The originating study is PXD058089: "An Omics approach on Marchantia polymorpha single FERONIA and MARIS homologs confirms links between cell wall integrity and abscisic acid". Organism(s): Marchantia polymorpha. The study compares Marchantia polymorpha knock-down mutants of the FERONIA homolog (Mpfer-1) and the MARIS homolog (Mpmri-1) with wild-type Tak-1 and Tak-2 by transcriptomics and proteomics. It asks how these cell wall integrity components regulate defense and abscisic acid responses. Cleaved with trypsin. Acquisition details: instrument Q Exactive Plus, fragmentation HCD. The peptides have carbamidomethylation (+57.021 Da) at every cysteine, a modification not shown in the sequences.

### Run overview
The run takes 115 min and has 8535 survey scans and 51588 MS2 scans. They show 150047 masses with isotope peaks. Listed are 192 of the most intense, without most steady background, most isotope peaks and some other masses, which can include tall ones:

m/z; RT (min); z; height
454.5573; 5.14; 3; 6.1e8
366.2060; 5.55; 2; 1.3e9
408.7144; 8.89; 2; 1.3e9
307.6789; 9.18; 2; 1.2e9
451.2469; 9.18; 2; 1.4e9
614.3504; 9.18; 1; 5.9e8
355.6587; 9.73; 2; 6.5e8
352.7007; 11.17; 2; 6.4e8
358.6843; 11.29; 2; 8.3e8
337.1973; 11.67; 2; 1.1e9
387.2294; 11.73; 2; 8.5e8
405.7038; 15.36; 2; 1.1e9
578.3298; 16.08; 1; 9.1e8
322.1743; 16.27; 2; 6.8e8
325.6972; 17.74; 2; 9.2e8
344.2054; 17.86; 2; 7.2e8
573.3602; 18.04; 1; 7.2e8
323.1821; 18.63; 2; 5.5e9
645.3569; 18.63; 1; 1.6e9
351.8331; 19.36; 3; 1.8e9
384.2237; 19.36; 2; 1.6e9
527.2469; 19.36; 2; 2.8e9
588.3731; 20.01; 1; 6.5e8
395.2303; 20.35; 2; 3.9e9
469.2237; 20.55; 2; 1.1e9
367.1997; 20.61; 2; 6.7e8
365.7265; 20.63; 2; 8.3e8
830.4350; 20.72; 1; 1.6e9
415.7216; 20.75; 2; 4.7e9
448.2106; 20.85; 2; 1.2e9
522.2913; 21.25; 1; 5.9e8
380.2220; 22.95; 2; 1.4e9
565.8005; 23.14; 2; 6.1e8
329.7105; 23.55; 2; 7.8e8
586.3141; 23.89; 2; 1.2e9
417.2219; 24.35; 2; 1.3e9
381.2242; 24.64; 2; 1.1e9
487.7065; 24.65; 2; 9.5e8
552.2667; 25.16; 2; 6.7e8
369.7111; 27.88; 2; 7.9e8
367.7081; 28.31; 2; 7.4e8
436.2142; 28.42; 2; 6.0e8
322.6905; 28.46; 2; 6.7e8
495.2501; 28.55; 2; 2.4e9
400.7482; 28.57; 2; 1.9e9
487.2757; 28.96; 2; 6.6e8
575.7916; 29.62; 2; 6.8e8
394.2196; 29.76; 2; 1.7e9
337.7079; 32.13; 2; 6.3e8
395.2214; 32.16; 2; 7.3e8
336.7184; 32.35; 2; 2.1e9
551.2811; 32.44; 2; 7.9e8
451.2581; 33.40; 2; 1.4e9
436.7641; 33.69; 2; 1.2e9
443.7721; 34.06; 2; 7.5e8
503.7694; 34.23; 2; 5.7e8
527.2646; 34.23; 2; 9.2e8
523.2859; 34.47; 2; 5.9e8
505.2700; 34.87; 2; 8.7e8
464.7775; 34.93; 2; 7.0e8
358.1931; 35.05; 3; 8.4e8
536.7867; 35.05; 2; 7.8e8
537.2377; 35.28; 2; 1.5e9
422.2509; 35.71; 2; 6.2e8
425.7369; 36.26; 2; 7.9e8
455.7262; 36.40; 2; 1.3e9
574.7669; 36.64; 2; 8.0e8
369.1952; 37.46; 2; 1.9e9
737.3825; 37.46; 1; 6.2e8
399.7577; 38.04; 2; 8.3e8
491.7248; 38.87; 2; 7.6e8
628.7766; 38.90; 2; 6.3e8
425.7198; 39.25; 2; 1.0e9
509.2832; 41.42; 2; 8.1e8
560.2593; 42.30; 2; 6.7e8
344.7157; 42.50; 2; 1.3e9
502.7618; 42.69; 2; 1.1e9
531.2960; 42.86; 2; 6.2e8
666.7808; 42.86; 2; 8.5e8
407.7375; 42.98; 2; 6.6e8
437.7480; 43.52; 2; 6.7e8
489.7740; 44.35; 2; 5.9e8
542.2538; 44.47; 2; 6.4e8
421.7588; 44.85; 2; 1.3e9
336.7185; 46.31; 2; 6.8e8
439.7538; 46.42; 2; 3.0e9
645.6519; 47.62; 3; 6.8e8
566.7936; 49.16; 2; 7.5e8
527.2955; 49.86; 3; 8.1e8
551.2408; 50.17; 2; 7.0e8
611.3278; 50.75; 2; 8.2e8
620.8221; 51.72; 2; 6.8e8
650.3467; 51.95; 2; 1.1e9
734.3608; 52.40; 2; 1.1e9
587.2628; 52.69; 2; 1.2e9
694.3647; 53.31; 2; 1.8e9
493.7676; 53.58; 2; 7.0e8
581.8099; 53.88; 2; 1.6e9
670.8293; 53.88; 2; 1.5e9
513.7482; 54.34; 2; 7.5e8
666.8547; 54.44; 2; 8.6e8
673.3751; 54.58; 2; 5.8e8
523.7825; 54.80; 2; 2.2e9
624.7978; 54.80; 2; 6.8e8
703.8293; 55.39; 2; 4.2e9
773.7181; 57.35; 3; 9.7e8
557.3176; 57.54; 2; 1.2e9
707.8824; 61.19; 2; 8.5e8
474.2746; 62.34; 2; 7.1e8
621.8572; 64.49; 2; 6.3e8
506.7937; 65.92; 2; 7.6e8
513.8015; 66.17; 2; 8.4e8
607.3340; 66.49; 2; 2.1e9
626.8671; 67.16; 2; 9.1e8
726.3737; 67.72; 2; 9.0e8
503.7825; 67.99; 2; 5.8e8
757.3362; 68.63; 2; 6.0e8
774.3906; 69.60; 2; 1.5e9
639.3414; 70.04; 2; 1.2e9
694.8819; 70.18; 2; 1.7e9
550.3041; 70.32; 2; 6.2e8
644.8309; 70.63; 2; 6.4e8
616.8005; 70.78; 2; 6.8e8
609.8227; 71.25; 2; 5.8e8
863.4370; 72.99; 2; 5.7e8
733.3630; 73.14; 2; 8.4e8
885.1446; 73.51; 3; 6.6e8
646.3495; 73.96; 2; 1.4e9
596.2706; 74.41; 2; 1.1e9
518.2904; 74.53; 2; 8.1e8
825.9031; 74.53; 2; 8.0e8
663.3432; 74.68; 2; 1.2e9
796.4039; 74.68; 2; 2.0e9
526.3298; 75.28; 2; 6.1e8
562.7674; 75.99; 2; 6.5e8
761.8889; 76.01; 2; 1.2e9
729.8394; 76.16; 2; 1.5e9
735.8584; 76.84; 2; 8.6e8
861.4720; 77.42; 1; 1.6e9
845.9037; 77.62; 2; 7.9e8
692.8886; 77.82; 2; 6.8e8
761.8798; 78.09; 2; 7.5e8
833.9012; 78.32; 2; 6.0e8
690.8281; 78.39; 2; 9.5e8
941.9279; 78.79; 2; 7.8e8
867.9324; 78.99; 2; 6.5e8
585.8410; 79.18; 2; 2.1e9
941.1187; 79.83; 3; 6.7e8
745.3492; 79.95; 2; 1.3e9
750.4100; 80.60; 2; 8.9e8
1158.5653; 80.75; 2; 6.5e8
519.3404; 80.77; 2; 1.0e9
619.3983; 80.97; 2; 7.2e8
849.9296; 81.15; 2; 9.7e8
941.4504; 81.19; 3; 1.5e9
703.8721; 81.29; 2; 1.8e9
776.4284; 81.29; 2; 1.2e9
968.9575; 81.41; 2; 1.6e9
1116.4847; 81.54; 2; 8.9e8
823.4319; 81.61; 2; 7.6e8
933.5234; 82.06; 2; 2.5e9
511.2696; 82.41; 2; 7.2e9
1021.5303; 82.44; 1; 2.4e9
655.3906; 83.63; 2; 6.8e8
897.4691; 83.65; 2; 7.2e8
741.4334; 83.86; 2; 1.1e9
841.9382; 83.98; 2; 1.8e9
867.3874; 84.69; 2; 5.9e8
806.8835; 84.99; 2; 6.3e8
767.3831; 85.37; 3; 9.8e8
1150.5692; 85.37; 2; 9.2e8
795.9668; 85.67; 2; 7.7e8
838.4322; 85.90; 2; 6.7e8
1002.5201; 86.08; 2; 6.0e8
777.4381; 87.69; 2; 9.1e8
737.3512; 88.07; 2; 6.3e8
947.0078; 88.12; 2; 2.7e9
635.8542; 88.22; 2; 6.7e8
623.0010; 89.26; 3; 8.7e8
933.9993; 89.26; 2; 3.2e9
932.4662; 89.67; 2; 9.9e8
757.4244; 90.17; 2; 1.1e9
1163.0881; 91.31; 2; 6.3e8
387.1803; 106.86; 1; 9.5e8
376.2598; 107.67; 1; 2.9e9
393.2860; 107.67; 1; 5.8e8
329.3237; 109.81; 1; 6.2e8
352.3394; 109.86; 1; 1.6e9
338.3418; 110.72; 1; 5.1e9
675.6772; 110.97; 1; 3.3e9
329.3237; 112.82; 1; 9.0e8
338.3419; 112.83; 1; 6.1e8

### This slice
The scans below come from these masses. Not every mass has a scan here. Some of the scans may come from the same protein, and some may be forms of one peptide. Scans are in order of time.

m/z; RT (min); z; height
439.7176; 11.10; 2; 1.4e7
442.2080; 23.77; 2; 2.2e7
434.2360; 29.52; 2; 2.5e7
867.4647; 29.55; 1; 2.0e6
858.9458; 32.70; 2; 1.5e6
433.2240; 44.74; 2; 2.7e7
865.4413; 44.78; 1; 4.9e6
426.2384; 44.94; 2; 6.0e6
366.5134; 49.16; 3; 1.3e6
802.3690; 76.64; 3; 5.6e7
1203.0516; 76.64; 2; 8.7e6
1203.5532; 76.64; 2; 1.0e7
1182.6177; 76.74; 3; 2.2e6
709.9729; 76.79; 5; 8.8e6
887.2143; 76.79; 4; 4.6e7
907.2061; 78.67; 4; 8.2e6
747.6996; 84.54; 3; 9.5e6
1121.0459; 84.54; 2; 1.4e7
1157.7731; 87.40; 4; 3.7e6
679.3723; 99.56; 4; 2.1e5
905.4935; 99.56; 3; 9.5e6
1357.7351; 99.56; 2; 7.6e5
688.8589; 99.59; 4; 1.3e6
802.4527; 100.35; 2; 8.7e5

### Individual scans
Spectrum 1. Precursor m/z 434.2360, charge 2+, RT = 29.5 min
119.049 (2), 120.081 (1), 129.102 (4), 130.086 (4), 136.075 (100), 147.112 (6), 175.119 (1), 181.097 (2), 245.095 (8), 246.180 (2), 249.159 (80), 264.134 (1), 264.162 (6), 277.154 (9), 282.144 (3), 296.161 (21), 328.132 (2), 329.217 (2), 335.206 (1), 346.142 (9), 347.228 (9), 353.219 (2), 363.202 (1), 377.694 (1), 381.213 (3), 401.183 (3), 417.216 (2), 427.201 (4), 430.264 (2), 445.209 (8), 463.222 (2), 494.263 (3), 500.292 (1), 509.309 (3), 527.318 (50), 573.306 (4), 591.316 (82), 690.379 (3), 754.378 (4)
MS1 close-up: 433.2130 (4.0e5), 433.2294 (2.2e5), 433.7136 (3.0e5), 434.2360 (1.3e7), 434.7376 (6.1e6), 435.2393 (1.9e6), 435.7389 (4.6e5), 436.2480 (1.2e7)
What each peak is: 136.075 is Imm-Y, 591.316 is y5, 249.159 is a2, 527.318 is y5-CH4SO, 296.161 is y5++, 277.154 is b2, 346.142 is int PM[+15.9949]T, 347.228 is y3, 445.209 is int PM[+15.9949]TV, 245.095 is int PM[+15.9949], 147.112 is y1, 264.162 is y5-CH4SO++, 129.102 is y1-H2O, 573.306 is y5-H2O, 754.378 is y6, 130.086 is y1-NH3, 494.263 is y4, 690.379 is y6-CH4SO, 430.264 is y4-CH4SO, 328.132 is int PM[+15.9949]T-H2O, 246.180 is y2, 329.217 is y3-H2O, 377.694 is y6++
Interpretation: LYPM[+15.9949]TVK
Match probability: 99%
Other candidates: none close

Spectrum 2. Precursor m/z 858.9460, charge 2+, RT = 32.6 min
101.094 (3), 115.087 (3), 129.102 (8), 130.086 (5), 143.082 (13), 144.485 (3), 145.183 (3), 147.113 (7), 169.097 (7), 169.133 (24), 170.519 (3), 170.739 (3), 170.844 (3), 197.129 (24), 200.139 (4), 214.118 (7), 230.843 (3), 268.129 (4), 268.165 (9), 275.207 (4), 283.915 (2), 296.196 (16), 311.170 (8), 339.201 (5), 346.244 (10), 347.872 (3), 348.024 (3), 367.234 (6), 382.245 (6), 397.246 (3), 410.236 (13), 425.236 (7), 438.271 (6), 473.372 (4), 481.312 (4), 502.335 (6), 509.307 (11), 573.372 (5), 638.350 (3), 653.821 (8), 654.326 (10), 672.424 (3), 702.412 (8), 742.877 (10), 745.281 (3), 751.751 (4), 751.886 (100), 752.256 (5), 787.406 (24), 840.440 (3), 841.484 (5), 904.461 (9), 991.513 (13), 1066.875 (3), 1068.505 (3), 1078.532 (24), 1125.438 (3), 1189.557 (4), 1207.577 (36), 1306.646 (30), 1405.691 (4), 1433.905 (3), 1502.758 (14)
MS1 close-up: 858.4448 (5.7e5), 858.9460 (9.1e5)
What each peak is: 751.886 is y15++, 1207.577 is y12, 1306.646 is y13, 197.129 is int PV, 787.406 is y16++, 169.133 is int PV-CO, 1078.532 is y11, 296.196 is int PVV, 1502.758 is y15, 410.236 is b5, 143.082 is b2, 991.513 is y10, 509.307 is b6, 742.877 is y15-H2O++, 346.244 is y3, 654.326 is y13++ iso1, 904.461 is y9, 268.165 is int APV, 702.412 is y7, 129.102 is y1-H2O, 311.170 is b4, 653.821 is y13++, 425.236 is int PVVE, 214.118 is b3, 147.113 is y1, 169.097 is int AP, 382.245 is a5, 367.234 is int APVV, 502.335 is y5, 130.086 is y1-NH3, 573.372 is y6, 339.201 is int AAPV, 1189.557 is y12-H2O, 275.207 is y2, 200.139 is int AK, 481.312 is a6, 638.350 is b7, 115.087 is a2
Interpretation: AAAPVVESSSDEAGVAKK via the M+1 peak
Match probability: 99%
Other candidates: none close

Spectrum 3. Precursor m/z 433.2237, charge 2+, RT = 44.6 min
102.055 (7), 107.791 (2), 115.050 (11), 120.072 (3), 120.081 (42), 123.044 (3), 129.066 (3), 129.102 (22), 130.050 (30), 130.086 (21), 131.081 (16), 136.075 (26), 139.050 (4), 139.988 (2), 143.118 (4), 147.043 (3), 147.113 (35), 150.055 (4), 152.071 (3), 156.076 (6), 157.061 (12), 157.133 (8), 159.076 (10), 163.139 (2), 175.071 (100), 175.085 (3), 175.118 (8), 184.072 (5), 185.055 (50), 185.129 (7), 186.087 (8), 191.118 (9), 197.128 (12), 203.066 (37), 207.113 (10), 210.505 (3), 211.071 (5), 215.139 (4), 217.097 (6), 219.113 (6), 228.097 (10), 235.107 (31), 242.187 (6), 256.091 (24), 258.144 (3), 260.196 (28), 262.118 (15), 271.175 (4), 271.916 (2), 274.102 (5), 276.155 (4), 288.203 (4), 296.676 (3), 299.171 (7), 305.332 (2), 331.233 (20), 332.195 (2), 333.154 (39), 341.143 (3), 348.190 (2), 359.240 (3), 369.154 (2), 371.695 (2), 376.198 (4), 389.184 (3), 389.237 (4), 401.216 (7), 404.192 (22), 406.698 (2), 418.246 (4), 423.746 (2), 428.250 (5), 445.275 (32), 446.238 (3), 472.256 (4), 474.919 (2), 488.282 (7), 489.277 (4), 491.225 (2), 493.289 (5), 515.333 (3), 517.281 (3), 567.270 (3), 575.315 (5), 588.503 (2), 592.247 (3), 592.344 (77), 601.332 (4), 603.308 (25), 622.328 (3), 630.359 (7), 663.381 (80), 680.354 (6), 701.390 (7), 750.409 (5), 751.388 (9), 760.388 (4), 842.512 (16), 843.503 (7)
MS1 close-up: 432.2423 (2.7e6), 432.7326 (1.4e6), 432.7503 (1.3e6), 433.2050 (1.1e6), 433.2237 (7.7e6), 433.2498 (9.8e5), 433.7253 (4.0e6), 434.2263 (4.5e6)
What each peak is: 175.071 is a2, 663.381 is y6, 592.344 is y5, 185.055 is b2-H2O, 120.081 is Imm-F, 333.154 is int AFN, 203.066 is b2, 147.113 is y1, 445.275 is y4, 260.196 is y2, 256.091 is b3-H2O, 404.192 is int AFNA, 129.102 is y1-H2O, 130.086 is y1-NH3, 331.233 is y3, 131.081 is int SA-CO, 262.118 is int FN, 159.076 is int SA, 191.118 is int AF-CO, 157.133 is int AL-CO, 186.087 is int NA, 299.171 is int NAL, 185.129 is int AL, 242.187 is y2-H2O, 219.113 is int AF, 750.409 is y7, 274.102 is b3, 575.315 is y5-NH3, 428.250 is y4-NH3, 296.676 is y5++, 446.238 is int FNAL, 332.195 is y6++
Interpretation: DSAFNALK
Match probability: 99%
Other candidates: none close

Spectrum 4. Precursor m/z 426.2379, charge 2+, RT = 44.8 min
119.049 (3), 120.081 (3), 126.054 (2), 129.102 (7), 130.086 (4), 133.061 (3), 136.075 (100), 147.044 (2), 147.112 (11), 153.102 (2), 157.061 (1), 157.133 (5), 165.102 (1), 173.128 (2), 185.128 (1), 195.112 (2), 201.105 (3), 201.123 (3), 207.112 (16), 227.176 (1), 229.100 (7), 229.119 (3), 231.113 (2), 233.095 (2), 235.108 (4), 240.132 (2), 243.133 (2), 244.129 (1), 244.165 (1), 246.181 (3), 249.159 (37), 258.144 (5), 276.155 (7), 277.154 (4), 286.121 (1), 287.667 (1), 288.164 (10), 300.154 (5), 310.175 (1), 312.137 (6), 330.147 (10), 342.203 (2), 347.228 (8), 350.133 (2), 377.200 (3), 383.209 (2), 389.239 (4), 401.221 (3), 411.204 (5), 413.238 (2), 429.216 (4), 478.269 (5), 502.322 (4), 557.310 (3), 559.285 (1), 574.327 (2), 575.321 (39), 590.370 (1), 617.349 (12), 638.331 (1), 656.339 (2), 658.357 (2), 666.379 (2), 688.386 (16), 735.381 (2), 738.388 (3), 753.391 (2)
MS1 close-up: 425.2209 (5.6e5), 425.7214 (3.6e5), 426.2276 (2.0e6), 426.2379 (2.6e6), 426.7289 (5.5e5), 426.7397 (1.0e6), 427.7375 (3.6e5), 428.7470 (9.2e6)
Relative to scan 1, this peptide measures about 16.00 Da lighter. Recurring here: that scan's b2, y1, y2 and y3. Shifted by that mass, divided by the ion's charge: scan 1's y4 to 478.269, y5 to 575.321, y5++ to 288.164, y6 to 738.388.
What each peak is: 136.075 is Imm-Y, 575.321 is y5, 249.159 is a2, 147.112 is y1, 330.147 is int PMT, 288.164 is y5++, 347.228 is y3, 129.102 is y1-H2O, 229.100 is int PM, 312.137 is int PMT-H2O, 478.269 is y4, 130.086 is y1-NH3, 429.216 is int PMTV, 277.154 is b2, 246.181 is y2, 201.105 is int PM-CO, 557.310 is y5-H2O, 201.123 is int TV, 738.388 is y6, 173.128 is int TV-CO, 233.095 is int MT
Interpretation: LYPMTVK
Match probability: 99%
Other candidates: none close

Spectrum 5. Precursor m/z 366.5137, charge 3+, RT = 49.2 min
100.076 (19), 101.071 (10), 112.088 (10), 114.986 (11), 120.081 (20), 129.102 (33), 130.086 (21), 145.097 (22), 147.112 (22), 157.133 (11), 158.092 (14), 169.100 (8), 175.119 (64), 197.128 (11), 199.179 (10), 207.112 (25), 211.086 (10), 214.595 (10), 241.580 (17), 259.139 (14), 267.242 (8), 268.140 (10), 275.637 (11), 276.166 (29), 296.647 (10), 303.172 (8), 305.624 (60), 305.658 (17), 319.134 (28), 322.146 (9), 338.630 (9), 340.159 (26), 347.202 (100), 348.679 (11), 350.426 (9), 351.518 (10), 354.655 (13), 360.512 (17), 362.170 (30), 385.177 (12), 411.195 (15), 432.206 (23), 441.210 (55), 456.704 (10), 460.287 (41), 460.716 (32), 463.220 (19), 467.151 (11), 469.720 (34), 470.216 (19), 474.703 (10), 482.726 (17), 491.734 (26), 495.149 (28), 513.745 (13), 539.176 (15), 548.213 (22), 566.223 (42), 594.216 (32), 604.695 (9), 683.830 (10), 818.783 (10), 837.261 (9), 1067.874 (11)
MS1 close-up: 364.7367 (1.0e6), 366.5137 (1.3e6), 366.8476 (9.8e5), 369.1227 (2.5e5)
What each peak is: 347.202 is y3, 175.119 is y1, 460.287 is y4, 276.166 is y2, 145.097 is a2, 463.220 is y9++, 360.512 is p-H2O+++, 539.176 is b6, 158.092 is y1-NH3, 259.139 is y2-NH3, 513.745 is y10++, 385.177 is y7++, 112.088 is Imm-R-NH3
Interpretation: ATGVDGVLATR and a calcium ion in place of two protons (+37.947 Da), position not fixed by the fragments
Match probability: 90%
Other candidates: none close

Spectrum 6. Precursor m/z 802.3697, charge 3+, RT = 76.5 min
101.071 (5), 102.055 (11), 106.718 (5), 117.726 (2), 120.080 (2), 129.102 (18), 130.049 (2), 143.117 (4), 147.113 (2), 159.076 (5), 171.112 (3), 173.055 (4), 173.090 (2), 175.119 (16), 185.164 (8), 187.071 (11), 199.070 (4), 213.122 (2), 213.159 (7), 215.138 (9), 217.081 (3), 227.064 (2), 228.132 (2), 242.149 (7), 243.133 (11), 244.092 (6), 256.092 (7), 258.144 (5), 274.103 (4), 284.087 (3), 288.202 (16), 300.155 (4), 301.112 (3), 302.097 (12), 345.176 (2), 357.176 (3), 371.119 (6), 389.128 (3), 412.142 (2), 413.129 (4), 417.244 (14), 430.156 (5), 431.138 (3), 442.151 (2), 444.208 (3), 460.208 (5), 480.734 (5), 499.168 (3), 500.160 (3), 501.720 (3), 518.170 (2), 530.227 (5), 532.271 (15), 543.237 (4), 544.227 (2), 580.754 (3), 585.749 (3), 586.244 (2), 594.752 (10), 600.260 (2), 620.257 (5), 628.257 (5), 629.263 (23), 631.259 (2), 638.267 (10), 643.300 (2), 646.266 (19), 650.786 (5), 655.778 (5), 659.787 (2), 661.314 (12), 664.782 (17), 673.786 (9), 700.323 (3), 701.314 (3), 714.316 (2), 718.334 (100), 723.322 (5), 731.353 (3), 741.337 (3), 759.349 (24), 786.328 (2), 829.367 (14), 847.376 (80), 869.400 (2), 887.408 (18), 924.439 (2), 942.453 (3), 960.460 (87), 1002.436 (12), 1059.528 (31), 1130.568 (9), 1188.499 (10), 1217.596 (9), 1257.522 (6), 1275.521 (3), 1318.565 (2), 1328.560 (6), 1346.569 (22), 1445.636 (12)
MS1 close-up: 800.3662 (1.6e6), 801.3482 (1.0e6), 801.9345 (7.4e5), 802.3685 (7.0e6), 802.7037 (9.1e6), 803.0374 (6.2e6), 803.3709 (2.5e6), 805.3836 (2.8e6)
What each peak is: 718.334 is y6, 960.460 is y8, 847.376 is y7, 1059.528 is y9, 759.349 is b7, 629.263 is b12-H2O++, 1346.569 is b13, 646.266 is b6, 887.408 is b8, 664.782 is b13-H2O++, 175.119 is y1, 288.202 is y2, 532.271 is y4, 829.367 is y7-H2O, 417.244 is y3, 1002.436 is b9, 302.097 is int EDG, 661.314 is y5, 1445.636 is b14, 102.055 is Imm-E, 187.071 is int GE, 243.133 is int EI, 594.752 is b11++, 638.267 is b12++, 1188.499 is b11, 1217.596 is y11, 215.138 is int EI-CO, 673.786 is b13++, 1130.568 is y10, 185.164 is int VL-CO, 256.092 is int GES-H2O, 242.149 is int IQ, 213.159 is int VL, 1328.560 is b13-H2O, 1257.522 is b12-H2O, 244.092 is int QD, 159.076 is int SA, 258.144 is int SAV, 430.156 is int QDGE, 480.734 is y8++, 101.071 is Imm-Q, 723.322 is b14++, 628.257 is b6-H2O, 530.227 is b10++, 199.070 is int SE-H2O, 173.055 is int DG, 300.155 is int GEI, 274.103 is int GES, 143.117 is int AV-CO, 501.720 is b9++, 700.323 is y6-H2O, 284.087 is int EDG-H2O, 357.176 is int IQD, 741.337 is b7-H2O, 1275.521 is b12, 217.081 is int SE, 731.353 is a7, 389.128 is int SEDG, 444.208 is b8++, 301.112 is int QDG, 942.453 is y8-H2O, 585.749 is b11-H2O++, 431.138 is int EDGE, 701.314 is y6-NH3, 171.112 is int AV, 586.244 is b11-NH3++, 1318.565 is a13, 345.176 is b3, 643.300 is y5-H2O, 173.090 is b3++, 869.400 is b8-H2O, 714.316 is b14-H2O++
Interpretation: KSEDGEIQDGESAVLEGEDELR
Match probability: 99%
Other candidates: none close

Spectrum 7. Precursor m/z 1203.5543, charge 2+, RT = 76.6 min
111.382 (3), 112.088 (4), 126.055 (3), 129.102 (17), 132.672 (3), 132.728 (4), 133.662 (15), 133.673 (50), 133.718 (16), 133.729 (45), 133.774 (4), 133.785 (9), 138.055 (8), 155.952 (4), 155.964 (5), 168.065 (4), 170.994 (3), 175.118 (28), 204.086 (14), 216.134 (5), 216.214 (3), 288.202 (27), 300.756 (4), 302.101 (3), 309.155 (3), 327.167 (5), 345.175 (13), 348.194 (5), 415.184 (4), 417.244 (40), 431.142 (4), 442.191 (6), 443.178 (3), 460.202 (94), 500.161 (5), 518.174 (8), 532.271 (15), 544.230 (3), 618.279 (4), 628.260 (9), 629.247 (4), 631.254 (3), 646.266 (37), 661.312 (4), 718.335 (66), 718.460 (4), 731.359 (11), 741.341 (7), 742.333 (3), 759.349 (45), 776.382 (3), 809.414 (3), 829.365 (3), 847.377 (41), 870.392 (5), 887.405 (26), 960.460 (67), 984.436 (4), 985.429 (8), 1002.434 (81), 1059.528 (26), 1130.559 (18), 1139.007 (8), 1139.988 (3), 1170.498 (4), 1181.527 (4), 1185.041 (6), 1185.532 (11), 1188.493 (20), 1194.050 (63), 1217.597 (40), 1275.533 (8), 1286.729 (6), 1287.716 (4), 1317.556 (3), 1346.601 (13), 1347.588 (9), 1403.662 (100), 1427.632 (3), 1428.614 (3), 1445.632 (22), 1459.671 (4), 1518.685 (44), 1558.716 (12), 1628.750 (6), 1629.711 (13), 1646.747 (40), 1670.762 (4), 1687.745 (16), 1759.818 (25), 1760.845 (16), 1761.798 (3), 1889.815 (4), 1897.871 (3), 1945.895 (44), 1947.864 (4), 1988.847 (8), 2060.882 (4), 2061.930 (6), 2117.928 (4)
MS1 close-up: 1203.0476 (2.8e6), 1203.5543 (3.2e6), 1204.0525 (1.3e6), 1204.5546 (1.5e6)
What each peak is: 1403.662 is y13, 460.202 is b4, 1002.434 is b9, 960.460 is y8, 718.335 is y6, 1194.050 is p-H2O++, 759.349 is b7, 1518.685 is y14, 1945.895 is y18, 847.377 is y7, 1646.747 is y15, 417.244 is y3, 1217.597 is y11, 646.266 is b6, 175.118 is y1, 288.202 is y2, 887.405 is b8, 1059.528 is y9, 1759.818 is y16, 1445.632 is b14, 1188.493 is b11, 1130.559 is y10, 532.271 is y4, 345.175 is b3, 1629.711 is y15-NH3, 1558.716 is b15, 731.359 is a7, 628.260 is b6-H2O, 1275.533 is b12, 1988.847 is b19, 1139.007 is y21++, 741.341 is b7-H2O, 442.191 is b4-H2O, 216.134 is b2, 327.167 is b3-H2O, 431.142 is int EDGE, 661.312 is y5, 415.184 is int DGEI, 112.088 is Imm-R-NH3, 829.365 is y7-H2O, 1427.632 is b14-H2O, 1428.614 is b14-NH3, 443.178 is b4-NH3
Interpretation: KSEDGEIQDGESAVLEGEDELR via the M+1 peak
Match probability: 99%
Other candidates: none close

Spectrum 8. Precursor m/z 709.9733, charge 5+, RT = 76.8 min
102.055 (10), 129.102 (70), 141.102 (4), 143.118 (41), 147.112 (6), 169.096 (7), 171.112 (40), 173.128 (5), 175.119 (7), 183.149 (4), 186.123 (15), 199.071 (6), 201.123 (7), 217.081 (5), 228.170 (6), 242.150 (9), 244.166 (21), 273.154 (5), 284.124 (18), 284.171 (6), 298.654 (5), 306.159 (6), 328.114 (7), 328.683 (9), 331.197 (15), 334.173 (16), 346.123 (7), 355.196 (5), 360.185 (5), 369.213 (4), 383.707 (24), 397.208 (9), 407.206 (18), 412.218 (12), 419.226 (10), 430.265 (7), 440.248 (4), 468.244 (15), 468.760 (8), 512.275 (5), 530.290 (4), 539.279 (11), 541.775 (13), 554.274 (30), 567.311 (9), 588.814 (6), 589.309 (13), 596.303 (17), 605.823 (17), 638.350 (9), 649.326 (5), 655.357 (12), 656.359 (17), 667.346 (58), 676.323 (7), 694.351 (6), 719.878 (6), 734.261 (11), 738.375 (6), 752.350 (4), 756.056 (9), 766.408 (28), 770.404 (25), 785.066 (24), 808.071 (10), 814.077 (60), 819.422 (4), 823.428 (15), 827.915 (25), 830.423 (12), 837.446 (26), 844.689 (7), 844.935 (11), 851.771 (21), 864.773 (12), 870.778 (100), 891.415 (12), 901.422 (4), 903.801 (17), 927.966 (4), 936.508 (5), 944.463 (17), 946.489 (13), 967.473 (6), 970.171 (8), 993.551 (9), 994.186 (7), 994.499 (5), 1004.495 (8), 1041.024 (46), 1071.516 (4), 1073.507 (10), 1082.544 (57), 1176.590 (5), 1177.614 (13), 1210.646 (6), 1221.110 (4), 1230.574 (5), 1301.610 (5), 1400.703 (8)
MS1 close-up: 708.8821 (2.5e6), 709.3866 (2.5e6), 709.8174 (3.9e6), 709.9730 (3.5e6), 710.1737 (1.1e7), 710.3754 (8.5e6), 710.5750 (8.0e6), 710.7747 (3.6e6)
What each peak is: 870.778 is y25+++, 129.102 is y1-H2O, 814.077 is y23+++, 1082.544 is y10, 1041.024 is y19++, 143.118 is a2, 171.112 is b2, 766.408 is b9, 837.446 is b10, 770.404 is y7, 827.915 is y15++, 785.066 is y22+++, 851.771 is y24+++, 244.166 is y2, 284.124 is int PAD, 656.359 is y6, 903.801 is y26+++, 605.823 is y11++, 331.197 is y3, 468.244 is int PADLA, 186.123 is int GK, 541.775 is y10++, 946.489 is y28+++, 412.218 is int GKPE, 655.357 is y12++, 539.279 is int PADLAA, 102.055 is Imm-E, 328.683 is y6++, 638.350 is b7, 756.056 is y21+++, 567.311 is b6, 397.208 is int PADL, 970.171 is y29+++, 430.265 is y4, 201.123 is int LS, 169.096 is int AP, 147.112 is y1, 694.351 is y19+++, 719.878 is y13++, 1210.646 is y11, 228.170 is int VK, 273.154 is int SGK, 360.185 is int SSGK, 173.128 is int LS-CO, 936.508 is b11, 355.196 is int KPE, 141.102 is int AP-CO, 927.966 is y17++
Interpretation: VAPADLAAGAVGLSSGKPETVDTEVKPSQNPEVSPK
Match probability: 99%
Other candidates: none close
Likely co-fragmented peptide: ESEENYLFTMR (2+, m/z 709.82): 175.119 is y1, 217.081 is b2, 306.159 is y2, 346.123 is b3, 407.206 is y3, 554.274 is y4, 830.423 is y6, 944.463 is y7, 1073.507 is y8

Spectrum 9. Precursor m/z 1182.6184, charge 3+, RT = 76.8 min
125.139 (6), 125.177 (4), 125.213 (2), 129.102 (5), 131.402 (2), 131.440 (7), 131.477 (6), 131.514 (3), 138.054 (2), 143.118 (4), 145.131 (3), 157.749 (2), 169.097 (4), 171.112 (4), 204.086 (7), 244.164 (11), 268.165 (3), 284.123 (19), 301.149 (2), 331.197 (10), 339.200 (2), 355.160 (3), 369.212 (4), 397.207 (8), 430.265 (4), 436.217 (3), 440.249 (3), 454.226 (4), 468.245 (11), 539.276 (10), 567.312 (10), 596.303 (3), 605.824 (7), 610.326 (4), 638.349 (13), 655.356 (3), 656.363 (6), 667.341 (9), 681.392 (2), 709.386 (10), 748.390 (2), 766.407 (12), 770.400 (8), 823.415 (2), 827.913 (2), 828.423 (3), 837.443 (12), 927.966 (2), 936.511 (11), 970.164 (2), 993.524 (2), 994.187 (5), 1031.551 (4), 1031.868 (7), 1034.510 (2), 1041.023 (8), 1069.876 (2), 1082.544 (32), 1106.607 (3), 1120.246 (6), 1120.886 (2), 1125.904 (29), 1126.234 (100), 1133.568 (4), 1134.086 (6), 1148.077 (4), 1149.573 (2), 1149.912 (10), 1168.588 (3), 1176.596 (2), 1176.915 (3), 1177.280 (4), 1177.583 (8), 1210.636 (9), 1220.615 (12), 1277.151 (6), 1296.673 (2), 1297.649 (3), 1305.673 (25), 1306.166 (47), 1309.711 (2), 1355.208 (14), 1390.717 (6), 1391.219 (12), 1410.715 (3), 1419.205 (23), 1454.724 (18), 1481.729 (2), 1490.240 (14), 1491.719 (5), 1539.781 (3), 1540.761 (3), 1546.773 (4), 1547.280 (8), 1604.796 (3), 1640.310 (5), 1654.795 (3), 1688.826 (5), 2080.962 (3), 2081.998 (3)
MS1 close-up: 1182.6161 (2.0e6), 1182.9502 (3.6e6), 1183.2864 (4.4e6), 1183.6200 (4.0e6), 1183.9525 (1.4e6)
Same neutral mass as scan 8, in a different charge state and at about the same time. Recurring here: scan 8's y7, y10, y11, y11++, y12++, y15++, y17++ and y19++.
What each peak is: 1126.234 is y34+++ iso1, 1306.166 is y25++ iso1, 1082.544 is y10, 1125.904 is y34+++, 1305.673 is y25++, 284.123 is int PAD, 1355.208 is y26++, 638.349 is b7, 766.407 is b9, 1391.219 is y27++ iso1, 1220.615 is y23++, 837.443 is b10, 936.511 is b11, 244.164 is y2, 468.245 is int PADLA, 539.276 is int PADLAA, 331.197 is y3, 567.312 is b6, 709.386 is b8, 1210.636 is y11, 770.400 is y7, 397.207 is int PADL, 1041.023 is y19++, 605.824 is y11++, 1390.717 is y27++, 1277.151 is y24++, 656.363 is y6, 129.102 is y1-H2O, 143.118 is a2, 169.097 is int AP, 171.112 is b2, 430.265 is y4, 1133.568 is y21++, 454.226 is b5, 1539.781 is y14, 1106.607 is b13, 355.160 is int APAD, 268.165 is b3, 655.356 is y12++, 1168.588 is b25++, 436.217 is b5-H2O, 1410.715 is y28-NH3++, 1176.596 is p-H2O+++, 1309.711 is y12, 993.524 is b12, 827.913 is y15++, 927.966 is y17++, 681.392 is a8, 339.200 is b4, 748.390 is b9-H2O
Interpretation: VAPADLAAGAVGLSSGKPETVDTEVKPSQNPEVSPK
Match probability: 99%
Other candidates: none close

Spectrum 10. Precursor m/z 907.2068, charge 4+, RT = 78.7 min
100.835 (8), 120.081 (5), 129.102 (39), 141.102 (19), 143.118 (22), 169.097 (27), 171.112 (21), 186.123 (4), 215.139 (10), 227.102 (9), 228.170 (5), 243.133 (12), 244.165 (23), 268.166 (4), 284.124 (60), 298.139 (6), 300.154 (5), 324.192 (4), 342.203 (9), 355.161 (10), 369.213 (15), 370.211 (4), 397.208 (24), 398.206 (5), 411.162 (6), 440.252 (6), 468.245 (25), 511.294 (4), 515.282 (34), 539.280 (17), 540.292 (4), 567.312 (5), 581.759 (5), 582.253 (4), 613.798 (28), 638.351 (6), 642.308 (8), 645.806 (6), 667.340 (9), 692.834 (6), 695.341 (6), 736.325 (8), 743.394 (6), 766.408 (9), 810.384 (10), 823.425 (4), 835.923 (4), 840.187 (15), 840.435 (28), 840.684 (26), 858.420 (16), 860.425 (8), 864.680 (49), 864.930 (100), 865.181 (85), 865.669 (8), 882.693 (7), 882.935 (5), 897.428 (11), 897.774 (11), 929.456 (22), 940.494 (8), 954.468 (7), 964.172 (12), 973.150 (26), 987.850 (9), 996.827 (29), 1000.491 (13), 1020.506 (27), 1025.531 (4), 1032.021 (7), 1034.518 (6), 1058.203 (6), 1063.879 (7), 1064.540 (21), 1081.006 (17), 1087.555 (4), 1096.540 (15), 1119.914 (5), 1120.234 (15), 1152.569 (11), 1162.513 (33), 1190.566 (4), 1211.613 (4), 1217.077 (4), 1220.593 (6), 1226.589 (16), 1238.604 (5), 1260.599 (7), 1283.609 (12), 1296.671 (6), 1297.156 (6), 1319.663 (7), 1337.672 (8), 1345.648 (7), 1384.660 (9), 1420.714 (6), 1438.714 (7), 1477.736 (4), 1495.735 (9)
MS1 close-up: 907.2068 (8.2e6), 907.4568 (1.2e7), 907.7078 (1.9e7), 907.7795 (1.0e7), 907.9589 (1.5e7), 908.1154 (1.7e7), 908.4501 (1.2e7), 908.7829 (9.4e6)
Against scan 9, this peptide measures about 79.96 Da heavier. The peaks in common include scan 9's b2, b3, b6, b7, b9 and y2. Shifted by that mass, divided by the ion's charge: that scan's y3 to 411.162, y6 to 736.325, y10 to 1162.513, y11++ to 645.806, y12++ to 695.341.
What each peak is: 864.930 is y34++++ iso1, 865.181 is y34++++ iso2, 284.124 is int PAD, 864.680 is y34++++, 129.102 is y1-H2O, 1162.513 is y10, 996.827 is y29+++, 1020.506 is y30+++, 973.150 is y28+++, 468.245 is int PADLA, 397.208 is int PADL, 244.165 is y2, 143.118 is a2, 1064.540 is y10-H3PO4, 171.112 is b2, 539.280 is int PADLAA, 1081.006 is y19++, 1096.540 is y32+++, 964.172 is b30+++, 1152.569 is y34+++, 897.428 is y25+++, 355.161 is int APAD, 810.384 is y14++, 766.408 is b9, 736.325 is y6, 1260.599 is y23++, 1032.021 is y19-H3PO4++, 1345.648 is y25++, 638.351 is b7, 1058.203 is y31+++, 695.341 is y12++, 411.162 is y3, 645.806 is y11++, 1296.671 is y25-H3PO4++, 581.759 is y10++, 567.312 is b6, 300.154 is int ADL, 268.166 is b3, 1217.077 is y22++, 370.211 is int SGKP, 1211.613 is y23-H3PO4++
Interpretation: VAPADLAAGAVGLSSGKPETVDTEVKPSQNPEVS[+79.9663]PK
Match probability: 95%
Other candidates: none close

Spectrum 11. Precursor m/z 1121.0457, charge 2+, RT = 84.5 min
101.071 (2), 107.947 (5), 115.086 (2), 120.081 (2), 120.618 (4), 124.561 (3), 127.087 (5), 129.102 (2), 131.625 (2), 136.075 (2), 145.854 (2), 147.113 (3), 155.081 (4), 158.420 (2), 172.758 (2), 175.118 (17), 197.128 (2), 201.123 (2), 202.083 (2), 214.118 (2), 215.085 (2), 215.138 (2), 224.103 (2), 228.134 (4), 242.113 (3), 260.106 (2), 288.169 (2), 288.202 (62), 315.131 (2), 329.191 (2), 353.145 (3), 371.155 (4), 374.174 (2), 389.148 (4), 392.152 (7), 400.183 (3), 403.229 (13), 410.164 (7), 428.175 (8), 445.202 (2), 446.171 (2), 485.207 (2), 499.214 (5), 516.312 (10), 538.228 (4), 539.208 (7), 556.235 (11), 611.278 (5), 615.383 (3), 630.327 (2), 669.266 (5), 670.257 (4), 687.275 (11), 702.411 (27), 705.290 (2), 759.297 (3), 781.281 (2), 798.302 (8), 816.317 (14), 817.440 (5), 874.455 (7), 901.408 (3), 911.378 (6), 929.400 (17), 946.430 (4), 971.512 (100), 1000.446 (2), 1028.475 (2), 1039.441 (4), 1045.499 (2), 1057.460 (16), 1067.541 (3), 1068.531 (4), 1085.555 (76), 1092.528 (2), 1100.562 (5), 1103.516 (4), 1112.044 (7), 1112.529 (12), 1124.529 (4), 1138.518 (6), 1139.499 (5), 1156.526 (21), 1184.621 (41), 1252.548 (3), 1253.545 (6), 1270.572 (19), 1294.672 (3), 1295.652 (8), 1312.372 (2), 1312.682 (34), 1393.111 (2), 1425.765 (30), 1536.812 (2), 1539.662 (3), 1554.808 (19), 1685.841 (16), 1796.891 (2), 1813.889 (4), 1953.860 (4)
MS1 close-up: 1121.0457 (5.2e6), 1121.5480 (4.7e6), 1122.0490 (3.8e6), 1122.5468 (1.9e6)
What each peak is: 971.512 is y9, 1085.555 is y10, 288.202 is y2, 1184.621 is y11, 1312.682 is y12, 1425.765 is y13, 702.411 is y6, 1156.526 is b11, 1270.572 is b12, 1554.808 is y14, 175.118 is y1, 929.400 is b9, 1685.841 is y15, 1057.460 is b10, 816.317 is b8, 403.229 is y3, 1112.529 is p-NH3++, 687.275 is b7, 556.235 is b6, 516.312 is y4, 428.175 is b5, 1295.652 is y12-NH3, 798.302 is b8-H2O, 539.208 is b6-NH3, 1112.044 is p-H2O++, 874.455 is y8, 410.164 is b5-H2O, 1253.545 is b12-NH3, 1138.518 is b11-H2O, 1139.499 is b11-NH3, 817.440 is y7, 127.087 is a2, 669.266 is b7-H2O, 499.214 is int PSGEQ, 538.228 is b6-H2O, 1813.889 is y16, 228.134 is int QV, 1039.441 is b10-H2O, 155.081 is b2, 1068.531 is y10-NH3, 371.155 is int PSGE, 389.148 is int EQM, 242.113 is b3, 1294.672 is y12-H2O, 1252.548 is b12-H2O, 1067.541 is y10-H2O, 615.383 is y5, 901.408 is a9, 1539.662 is b15, 400.183 is a5, 260.106 is int QM, 1796.891 is y16-NH3, 315.131 is int GEQ, 1092.528 is y20++, 446.171 is int GEQM, 101.071 is Imm-Q, 224.103 is b3-H2O, 214.118 is a3, 374.174 is int MEL
Interpretation: GPSGEQMELQVNPGDSVLDLR
Match probability: 98%
Other candidates: none close

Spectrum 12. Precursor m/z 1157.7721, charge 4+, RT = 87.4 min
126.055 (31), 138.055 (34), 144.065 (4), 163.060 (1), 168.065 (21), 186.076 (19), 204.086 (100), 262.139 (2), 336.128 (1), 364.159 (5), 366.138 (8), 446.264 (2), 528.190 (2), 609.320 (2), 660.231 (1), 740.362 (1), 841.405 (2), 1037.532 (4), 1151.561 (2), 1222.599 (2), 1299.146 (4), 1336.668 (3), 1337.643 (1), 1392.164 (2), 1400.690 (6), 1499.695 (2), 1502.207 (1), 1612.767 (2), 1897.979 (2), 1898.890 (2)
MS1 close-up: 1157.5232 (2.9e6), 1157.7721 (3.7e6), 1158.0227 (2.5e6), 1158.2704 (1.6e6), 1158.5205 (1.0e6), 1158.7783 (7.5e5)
What each peak is: 204.086 is ox HexNAc, 138.055 is ox HexNAc fragment, 168.065 is ox HexNAc-2H2O, 186.076 is ox HexNAc-H2O, 366.138 is ox HexHexNAc, 1400.690 is Y1++, 144.065 is ox HexNAc fragment, 1037.532 is y9, 1299.146 is Y0++, 1336.668 is y12, 1151.561 is y10, 528.190 is ox Hex2HexNAc, 841.405 is y7, 446.264 is y4, 1499.695 is y13, 262.139 is y2, 1222.599 is y11, 609.320 is y5, 1502.207 is Y2++, 740.362 is y6
Interpretation: TGVGN[+2028.7404]ATVGEVLYNANPVTMYAIDK via the M+2 peak
Match probability: 90%
Other candidates: none close

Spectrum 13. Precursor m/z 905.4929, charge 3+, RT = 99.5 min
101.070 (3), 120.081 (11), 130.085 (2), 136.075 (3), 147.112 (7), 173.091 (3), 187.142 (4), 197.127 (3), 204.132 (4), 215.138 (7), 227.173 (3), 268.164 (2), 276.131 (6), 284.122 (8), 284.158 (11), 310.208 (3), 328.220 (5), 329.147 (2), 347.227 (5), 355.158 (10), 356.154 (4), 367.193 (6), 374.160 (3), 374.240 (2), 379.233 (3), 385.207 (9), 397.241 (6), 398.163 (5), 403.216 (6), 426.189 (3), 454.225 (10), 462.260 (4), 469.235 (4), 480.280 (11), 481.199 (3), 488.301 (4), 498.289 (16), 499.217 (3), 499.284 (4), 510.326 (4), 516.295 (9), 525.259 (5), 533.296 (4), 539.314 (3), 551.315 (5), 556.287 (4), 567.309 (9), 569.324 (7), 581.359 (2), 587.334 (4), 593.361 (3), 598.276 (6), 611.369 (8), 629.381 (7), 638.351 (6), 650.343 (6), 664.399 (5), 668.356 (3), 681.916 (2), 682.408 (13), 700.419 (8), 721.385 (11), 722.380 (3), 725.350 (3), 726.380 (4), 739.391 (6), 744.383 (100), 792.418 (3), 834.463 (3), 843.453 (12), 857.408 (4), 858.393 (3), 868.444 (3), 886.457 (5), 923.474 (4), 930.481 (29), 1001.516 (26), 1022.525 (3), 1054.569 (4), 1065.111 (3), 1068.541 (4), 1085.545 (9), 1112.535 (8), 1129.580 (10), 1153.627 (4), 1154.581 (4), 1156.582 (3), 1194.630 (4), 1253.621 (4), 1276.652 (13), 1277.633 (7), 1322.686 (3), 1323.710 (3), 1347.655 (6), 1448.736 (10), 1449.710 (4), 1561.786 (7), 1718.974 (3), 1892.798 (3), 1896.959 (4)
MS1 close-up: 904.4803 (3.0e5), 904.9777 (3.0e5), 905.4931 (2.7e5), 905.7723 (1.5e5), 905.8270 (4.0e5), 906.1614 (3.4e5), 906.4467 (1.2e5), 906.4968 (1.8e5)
What each peak is: 744.383 is y7, 930.481 is y9, 1001.516 is y10, 498.289 is b5-H2O, 682.408 is b7-H2O, 1276.652 is y12, 843.453 is y8, 284.158 is b3-H2O, 120.081 is Imm-F, 1448.736 is y14, 1129.580 is y11, 454.225 is int PADAV, 355.158 is int APAD, 385.207 is b4-H2O, 516.295 is b5, 567.309 is int PADAVL, 611.369 is b6-H2O, 1112.535 is y11-NH3, 700.419 is b7, 284.122 is int PAD, 1561.786 is y15, 629.381 is b6, 215.138 is int IT, 147.112 is y1, 403.216 is b4, 276.131 is int FQ, 598.276 is int PNADTV, 328.220 is int ITL, 398.163 is int PNAD, 347.227 is y3, 726.380 is y7-H2O, 556.287 is y11-H2O++, 1153.627 is b12, 488.301 is a5, 533.296 is y5, 1054.569 is b11, 187.142 is int IT-CO, 462.260 is y4, 227.173 is int LL, 173.091 is int TA, 197.127 is int VP, 101.070 is Imm-Q, 310.208 is int ITL-H2O, 130.085 is y1-NH3
Interpretation: TSITLLAPADAVLTAFQASVPNADTVK
Match probability: 98%
Other candidates: none close

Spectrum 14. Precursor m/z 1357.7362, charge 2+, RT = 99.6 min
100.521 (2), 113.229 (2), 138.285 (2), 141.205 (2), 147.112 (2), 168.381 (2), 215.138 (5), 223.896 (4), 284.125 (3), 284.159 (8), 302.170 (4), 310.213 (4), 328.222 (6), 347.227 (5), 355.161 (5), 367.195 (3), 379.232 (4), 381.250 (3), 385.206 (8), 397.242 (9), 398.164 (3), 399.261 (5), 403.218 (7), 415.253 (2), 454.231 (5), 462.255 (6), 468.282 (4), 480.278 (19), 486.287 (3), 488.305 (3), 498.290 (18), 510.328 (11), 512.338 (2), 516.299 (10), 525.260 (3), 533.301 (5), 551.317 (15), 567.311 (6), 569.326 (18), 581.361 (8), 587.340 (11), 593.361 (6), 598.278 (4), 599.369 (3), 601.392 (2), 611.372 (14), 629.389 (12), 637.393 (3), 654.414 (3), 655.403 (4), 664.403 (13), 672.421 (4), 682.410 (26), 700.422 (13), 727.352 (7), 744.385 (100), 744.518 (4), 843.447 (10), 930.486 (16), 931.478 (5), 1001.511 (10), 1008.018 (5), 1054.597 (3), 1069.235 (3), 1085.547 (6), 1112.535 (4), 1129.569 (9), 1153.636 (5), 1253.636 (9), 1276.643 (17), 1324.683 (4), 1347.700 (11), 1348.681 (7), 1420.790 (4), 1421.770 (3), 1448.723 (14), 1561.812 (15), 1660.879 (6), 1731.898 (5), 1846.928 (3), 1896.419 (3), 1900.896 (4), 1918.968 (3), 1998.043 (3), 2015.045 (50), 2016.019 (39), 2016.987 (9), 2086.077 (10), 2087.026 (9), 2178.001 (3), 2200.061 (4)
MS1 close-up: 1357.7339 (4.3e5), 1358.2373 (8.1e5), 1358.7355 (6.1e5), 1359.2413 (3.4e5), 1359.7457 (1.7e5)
Same neutral mass as scan 13, in a different charge state and at about the same time. Shared peaks include scan 13's y7, y8, y9, y10, y11, y12, y14 and y15.
What each peak is: 744.385 is y7, 2015.045 is y20, 682.410 is b7-H2O, 498.290 is b5-H2O, 1276.643 is y12, 930.486 is y9, 1561.812 is y15, 1448.723 is y14, 611.372 is b6-H2O, 700.422 is b7, 629.389 is b6, 1347.700 is y13, 1001.511 is y10, 2086.077 is y21, 843.447 is y8, 516.299 is b5, 1129.569 is y11, 284.159 is b3-H2O, 385.206 is b4-H2O, 727.352 is y7-NH3, 403.218 is b4, 567.311 is int PADAVL, 462.255 is y4, 328.222 is int ITL, 1660.879 is y16, 355.161 is int APAD, 1731.898 is y17, 215.138 is int IT, 1008.018 is y20++, 533.301 is y5, 399.261 is int TLLA, 1153.636 is b12, 347.227 is y3, 310.213 is int ITL-H2O, 672.421 is a7, 1112.535 is y11-NH3, 302.170 is b3, 598.278 is int PNADTV, 1420.790 is b15-H2O, 1846.928 is y18, 398.164 is int PNAD, 284.125 is int PAD, 1998.043 is y20-NH3, 1054.597 is b11, 488.305 is a5, 601.392 is a6, 415.253 is int SITL, 147.112 is y1
Interpretation: TSITLLAPADAVLTAFQASVPNADTVK
Match probability: 99%
Other candidates: none close

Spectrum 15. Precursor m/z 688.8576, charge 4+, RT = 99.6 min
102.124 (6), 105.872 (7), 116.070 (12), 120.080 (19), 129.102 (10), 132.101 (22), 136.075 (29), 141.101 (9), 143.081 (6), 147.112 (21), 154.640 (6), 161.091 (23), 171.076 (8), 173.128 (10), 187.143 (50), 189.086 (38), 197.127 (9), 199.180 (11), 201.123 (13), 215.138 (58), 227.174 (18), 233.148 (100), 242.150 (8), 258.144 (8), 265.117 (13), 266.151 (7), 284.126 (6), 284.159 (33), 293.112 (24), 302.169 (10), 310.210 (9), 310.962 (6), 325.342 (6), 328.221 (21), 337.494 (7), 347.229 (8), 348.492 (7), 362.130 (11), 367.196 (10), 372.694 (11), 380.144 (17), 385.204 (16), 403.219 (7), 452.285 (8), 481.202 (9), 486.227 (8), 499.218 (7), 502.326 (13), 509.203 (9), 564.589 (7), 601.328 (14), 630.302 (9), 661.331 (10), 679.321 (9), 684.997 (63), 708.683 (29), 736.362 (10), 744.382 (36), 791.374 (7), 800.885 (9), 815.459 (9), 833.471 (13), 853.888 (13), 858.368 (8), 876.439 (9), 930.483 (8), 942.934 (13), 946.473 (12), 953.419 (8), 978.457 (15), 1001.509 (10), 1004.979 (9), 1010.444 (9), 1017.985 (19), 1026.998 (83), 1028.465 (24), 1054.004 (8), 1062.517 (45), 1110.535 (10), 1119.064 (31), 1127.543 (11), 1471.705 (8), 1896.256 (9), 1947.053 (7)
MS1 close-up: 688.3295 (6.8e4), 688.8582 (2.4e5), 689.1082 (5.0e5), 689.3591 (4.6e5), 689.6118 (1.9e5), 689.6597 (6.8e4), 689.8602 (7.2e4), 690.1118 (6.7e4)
What each peak is: 1026.998 is y20++, 1062.517 is y21++, 189.086 is b2, 744.382 is y7, 284.159 is b3-H2O, 1119.064 is y22++, 161.091 is a2, 147.112 is y1, 328.221 is int ITL, 120.080 is Imm-F, 1017.985 is y20-H2O++, 385.204 is b4-H2O, 978.457 is y19++, 942.934 is y18++, 372.694 is y7++, 129.102 is y1-H2O, 1001.509 is y10, 1110.535 is y22-NH3++, 302.169 is b3, 310.210 is int ITL-H2O, 630.302 is y6-NH3, 171.076 is b2-H2O, 930.483 is y9, 258.144 is y5-H2O++, 1054.004 is y21-NH3++, 347.229 is y3, 403.219 is b4
Interpretation: TSITLLAPADAVLTAFQASVPNADTVK with a calcium ion in place of two protons (+37.947 Da) (unlocalised)
Match probability: 40%
Other candidates: anything else - 60%

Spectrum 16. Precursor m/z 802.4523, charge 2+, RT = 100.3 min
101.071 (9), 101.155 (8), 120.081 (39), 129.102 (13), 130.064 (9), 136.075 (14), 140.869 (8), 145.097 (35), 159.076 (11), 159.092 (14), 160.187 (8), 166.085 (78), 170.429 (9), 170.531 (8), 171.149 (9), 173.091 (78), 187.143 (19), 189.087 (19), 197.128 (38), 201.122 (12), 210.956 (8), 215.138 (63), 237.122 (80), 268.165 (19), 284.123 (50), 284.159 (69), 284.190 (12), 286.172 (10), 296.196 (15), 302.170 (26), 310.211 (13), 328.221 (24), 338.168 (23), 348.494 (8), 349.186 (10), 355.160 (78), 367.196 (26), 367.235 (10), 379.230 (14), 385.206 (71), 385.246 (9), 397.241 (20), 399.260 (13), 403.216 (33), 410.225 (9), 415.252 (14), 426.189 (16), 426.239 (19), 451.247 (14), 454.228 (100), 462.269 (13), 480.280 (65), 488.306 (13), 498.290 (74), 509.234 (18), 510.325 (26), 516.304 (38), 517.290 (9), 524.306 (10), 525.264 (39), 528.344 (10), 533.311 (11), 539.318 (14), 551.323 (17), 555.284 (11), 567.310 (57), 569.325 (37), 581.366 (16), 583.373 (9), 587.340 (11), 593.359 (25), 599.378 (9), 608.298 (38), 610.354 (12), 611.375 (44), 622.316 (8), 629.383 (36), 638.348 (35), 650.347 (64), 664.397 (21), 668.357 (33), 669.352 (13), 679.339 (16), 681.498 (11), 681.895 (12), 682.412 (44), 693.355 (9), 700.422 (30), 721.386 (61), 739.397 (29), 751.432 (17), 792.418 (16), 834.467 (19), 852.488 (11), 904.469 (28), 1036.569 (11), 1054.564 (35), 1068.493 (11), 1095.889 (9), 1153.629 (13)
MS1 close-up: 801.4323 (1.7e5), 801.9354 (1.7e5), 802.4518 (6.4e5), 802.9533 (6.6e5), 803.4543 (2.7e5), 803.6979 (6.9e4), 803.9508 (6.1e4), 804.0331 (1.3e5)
Compared with scan 13, the neutral mass is about 1110.57 Da lighter. Shared peaks include that scan's b4, b5, b6, b7, b11 and b12. Moved by the same mass: that scan's y12 to 166.085 (y1 here), y14 to 338.168 (y3 here).
What each peak is: 454.228 is int PADAV, 237.122 is y2, 166.085 is y1, 355.160 is int APAD, 498.290 is b5-H2O, 385.206 is b4-H2O, 284.159 is b3-H2O, 567.310 is int PADAVL, 284.123 is int PAD, 611.375 is b6-H2O, 682.412 is b7-H2O, 120.081 is Imm-F, 516.304 is b5, 629.383 is b6, 1054.564 is b11, 403.216 is b4, 700.422 is b7, 904.469 is y9, 302.170 is b3, 328.221 is int ITL, 338.168 is y3, 189.087 is b2, 268.165 is int LTA-H2O, 415.252 is int SITL, 451.247 is y4, 399.260 is int TLLA, 488.306 is a5, 1153.629 is b12, 310.211 is int ITL-H2O, 1036.569 is b11-H2O, 286.172 is int LTA
Interpretation: TSITLLAPADAVLTAF
Match probability: 99%
Other candidates: none close

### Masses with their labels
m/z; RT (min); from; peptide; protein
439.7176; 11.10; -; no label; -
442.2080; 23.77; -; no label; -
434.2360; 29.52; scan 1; LYPM[+15.9949]TVK; Clu domain-containing protein (A0AAF6BQ08)
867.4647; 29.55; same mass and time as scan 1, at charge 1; LYPM[+15.9949]TVK; Clu domain-containing protein (A0AAF6BQ08)
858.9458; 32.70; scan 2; AAAPVVESSSDEAGVAKK via the M+1 peak; Clu domain-containing protein (A0AAF6BQ08)
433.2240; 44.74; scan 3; DSAFNALK; FAS1 domain-containing protein (A0A176W0U3)
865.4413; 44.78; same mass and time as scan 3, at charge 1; DSAFNALK; FAS1 domain-containing protein (A0A176W0U3)
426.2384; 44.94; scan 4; LYPMTVK; Clu domain-containing protein (A0AAF6BQ08)
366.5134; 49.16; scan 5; ATGVDGVLATR and a calcium ion in place of two protons (+37.947 Da), position not fixed by the fragments; FAS1 domain-containing protein (A0A176W0U3)
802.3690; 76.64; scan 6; KSEDGEIQDGESAVLEGEDELR; Clu domain-containing protein (A0AAF6BQ08)
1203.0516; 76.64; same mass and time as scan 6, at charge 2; KSEDGEIQDGESAVLEGEDELR; Clu domain-containing protein (A0AAF6BQ08)
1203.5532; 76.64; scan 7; KSEDGEIQDGESAVLEGEDELR via the M+1 peak; Clu domain-containing protein (A0AAF6BQ08)
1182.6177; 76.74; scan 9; VAPADLAAGAVGLSSGKPETVDTEVKPSQNPEVSPK; Clu domain-containing protein (A0AAF6BQ08)
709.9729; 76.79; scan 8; VAPADLAAGAVGLSSGKPETVDTEVKPSQNPEVSPK; Clu domain-containing protein (A0AAF6BQ08)
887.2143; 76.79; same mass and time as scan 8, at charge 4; VAPADLAAGAVGLSSGKPETVDTEVKPSQNPEVSPK; Clu domain-containing protein (A0AAF6BQ08)
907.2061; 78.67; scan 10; VAPADLAAGAVGLSSGKPETVDTEVKPSQNPEVS[+79.9663]PK; Clu domain-containing protein (A0AAF6BQ08)
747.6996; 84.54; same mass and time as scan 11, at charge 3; GPSGEQMELQVNPGDSVLDLR; Clu domain-containing protein (A0AAF6BQ08)
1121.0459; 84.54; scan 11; GPSGEQMELQVNPGDSVLDLR; Clu domain-containing protein (A0AAF6BQ08)
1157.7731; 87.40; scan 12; TGVGN[+2028.7404]ATVGEVLYNANPVTMYAIDK via the M+2 peak; FAS1 domain-containing protein (A0A176W0U3)
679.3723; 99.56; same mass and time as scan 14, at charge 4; TSITLLAPADAVLTAFQASVPNADTVK; FAS1 domain-containing protein (A0A176W0U3)
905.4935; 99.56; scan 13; TSITLLAPADAVLTAFQASVPNADTVK; FAS1 domain-containing protein (A0A176W0U3)
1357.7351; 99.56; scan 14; TSITLLAPADAVLTAFQASVPNADTVK; FAS1 domain-containing protein (A0A176W0U3)
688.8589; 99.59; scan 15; TSITLLAPADAVLTAFQASVPNADTVK plus a calcium ion in place of two protons (+37.947 Da), site not determined (only a guess); FAS1 domain-containing protein (A0A176W0U3), if the peptide is right
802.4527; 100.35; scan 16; TSITLLAPADAVLTAF; FAS1 domain-containing protein (A0A176W0U3)

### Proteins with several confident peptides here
- Scans 1, 2, 4, 6, 7, 8, 9, 10 and 11: 5 peptides of Clu domain-containing protein (Mp_6g08800, A0AAF6BQ08). These scans cover residues 20-55 and 58-124 of its 1500 residues.
- Scans 3, 5, 12, 13, 14 and 16: 5 peptides of FAS1 domain-containing protein (AXG93_1480s1060, A0A176W0U3). These scans cover residues 108-134, 256-266, 279-286 and 350-374 of its 460 residues. Scan 15 may belong here too.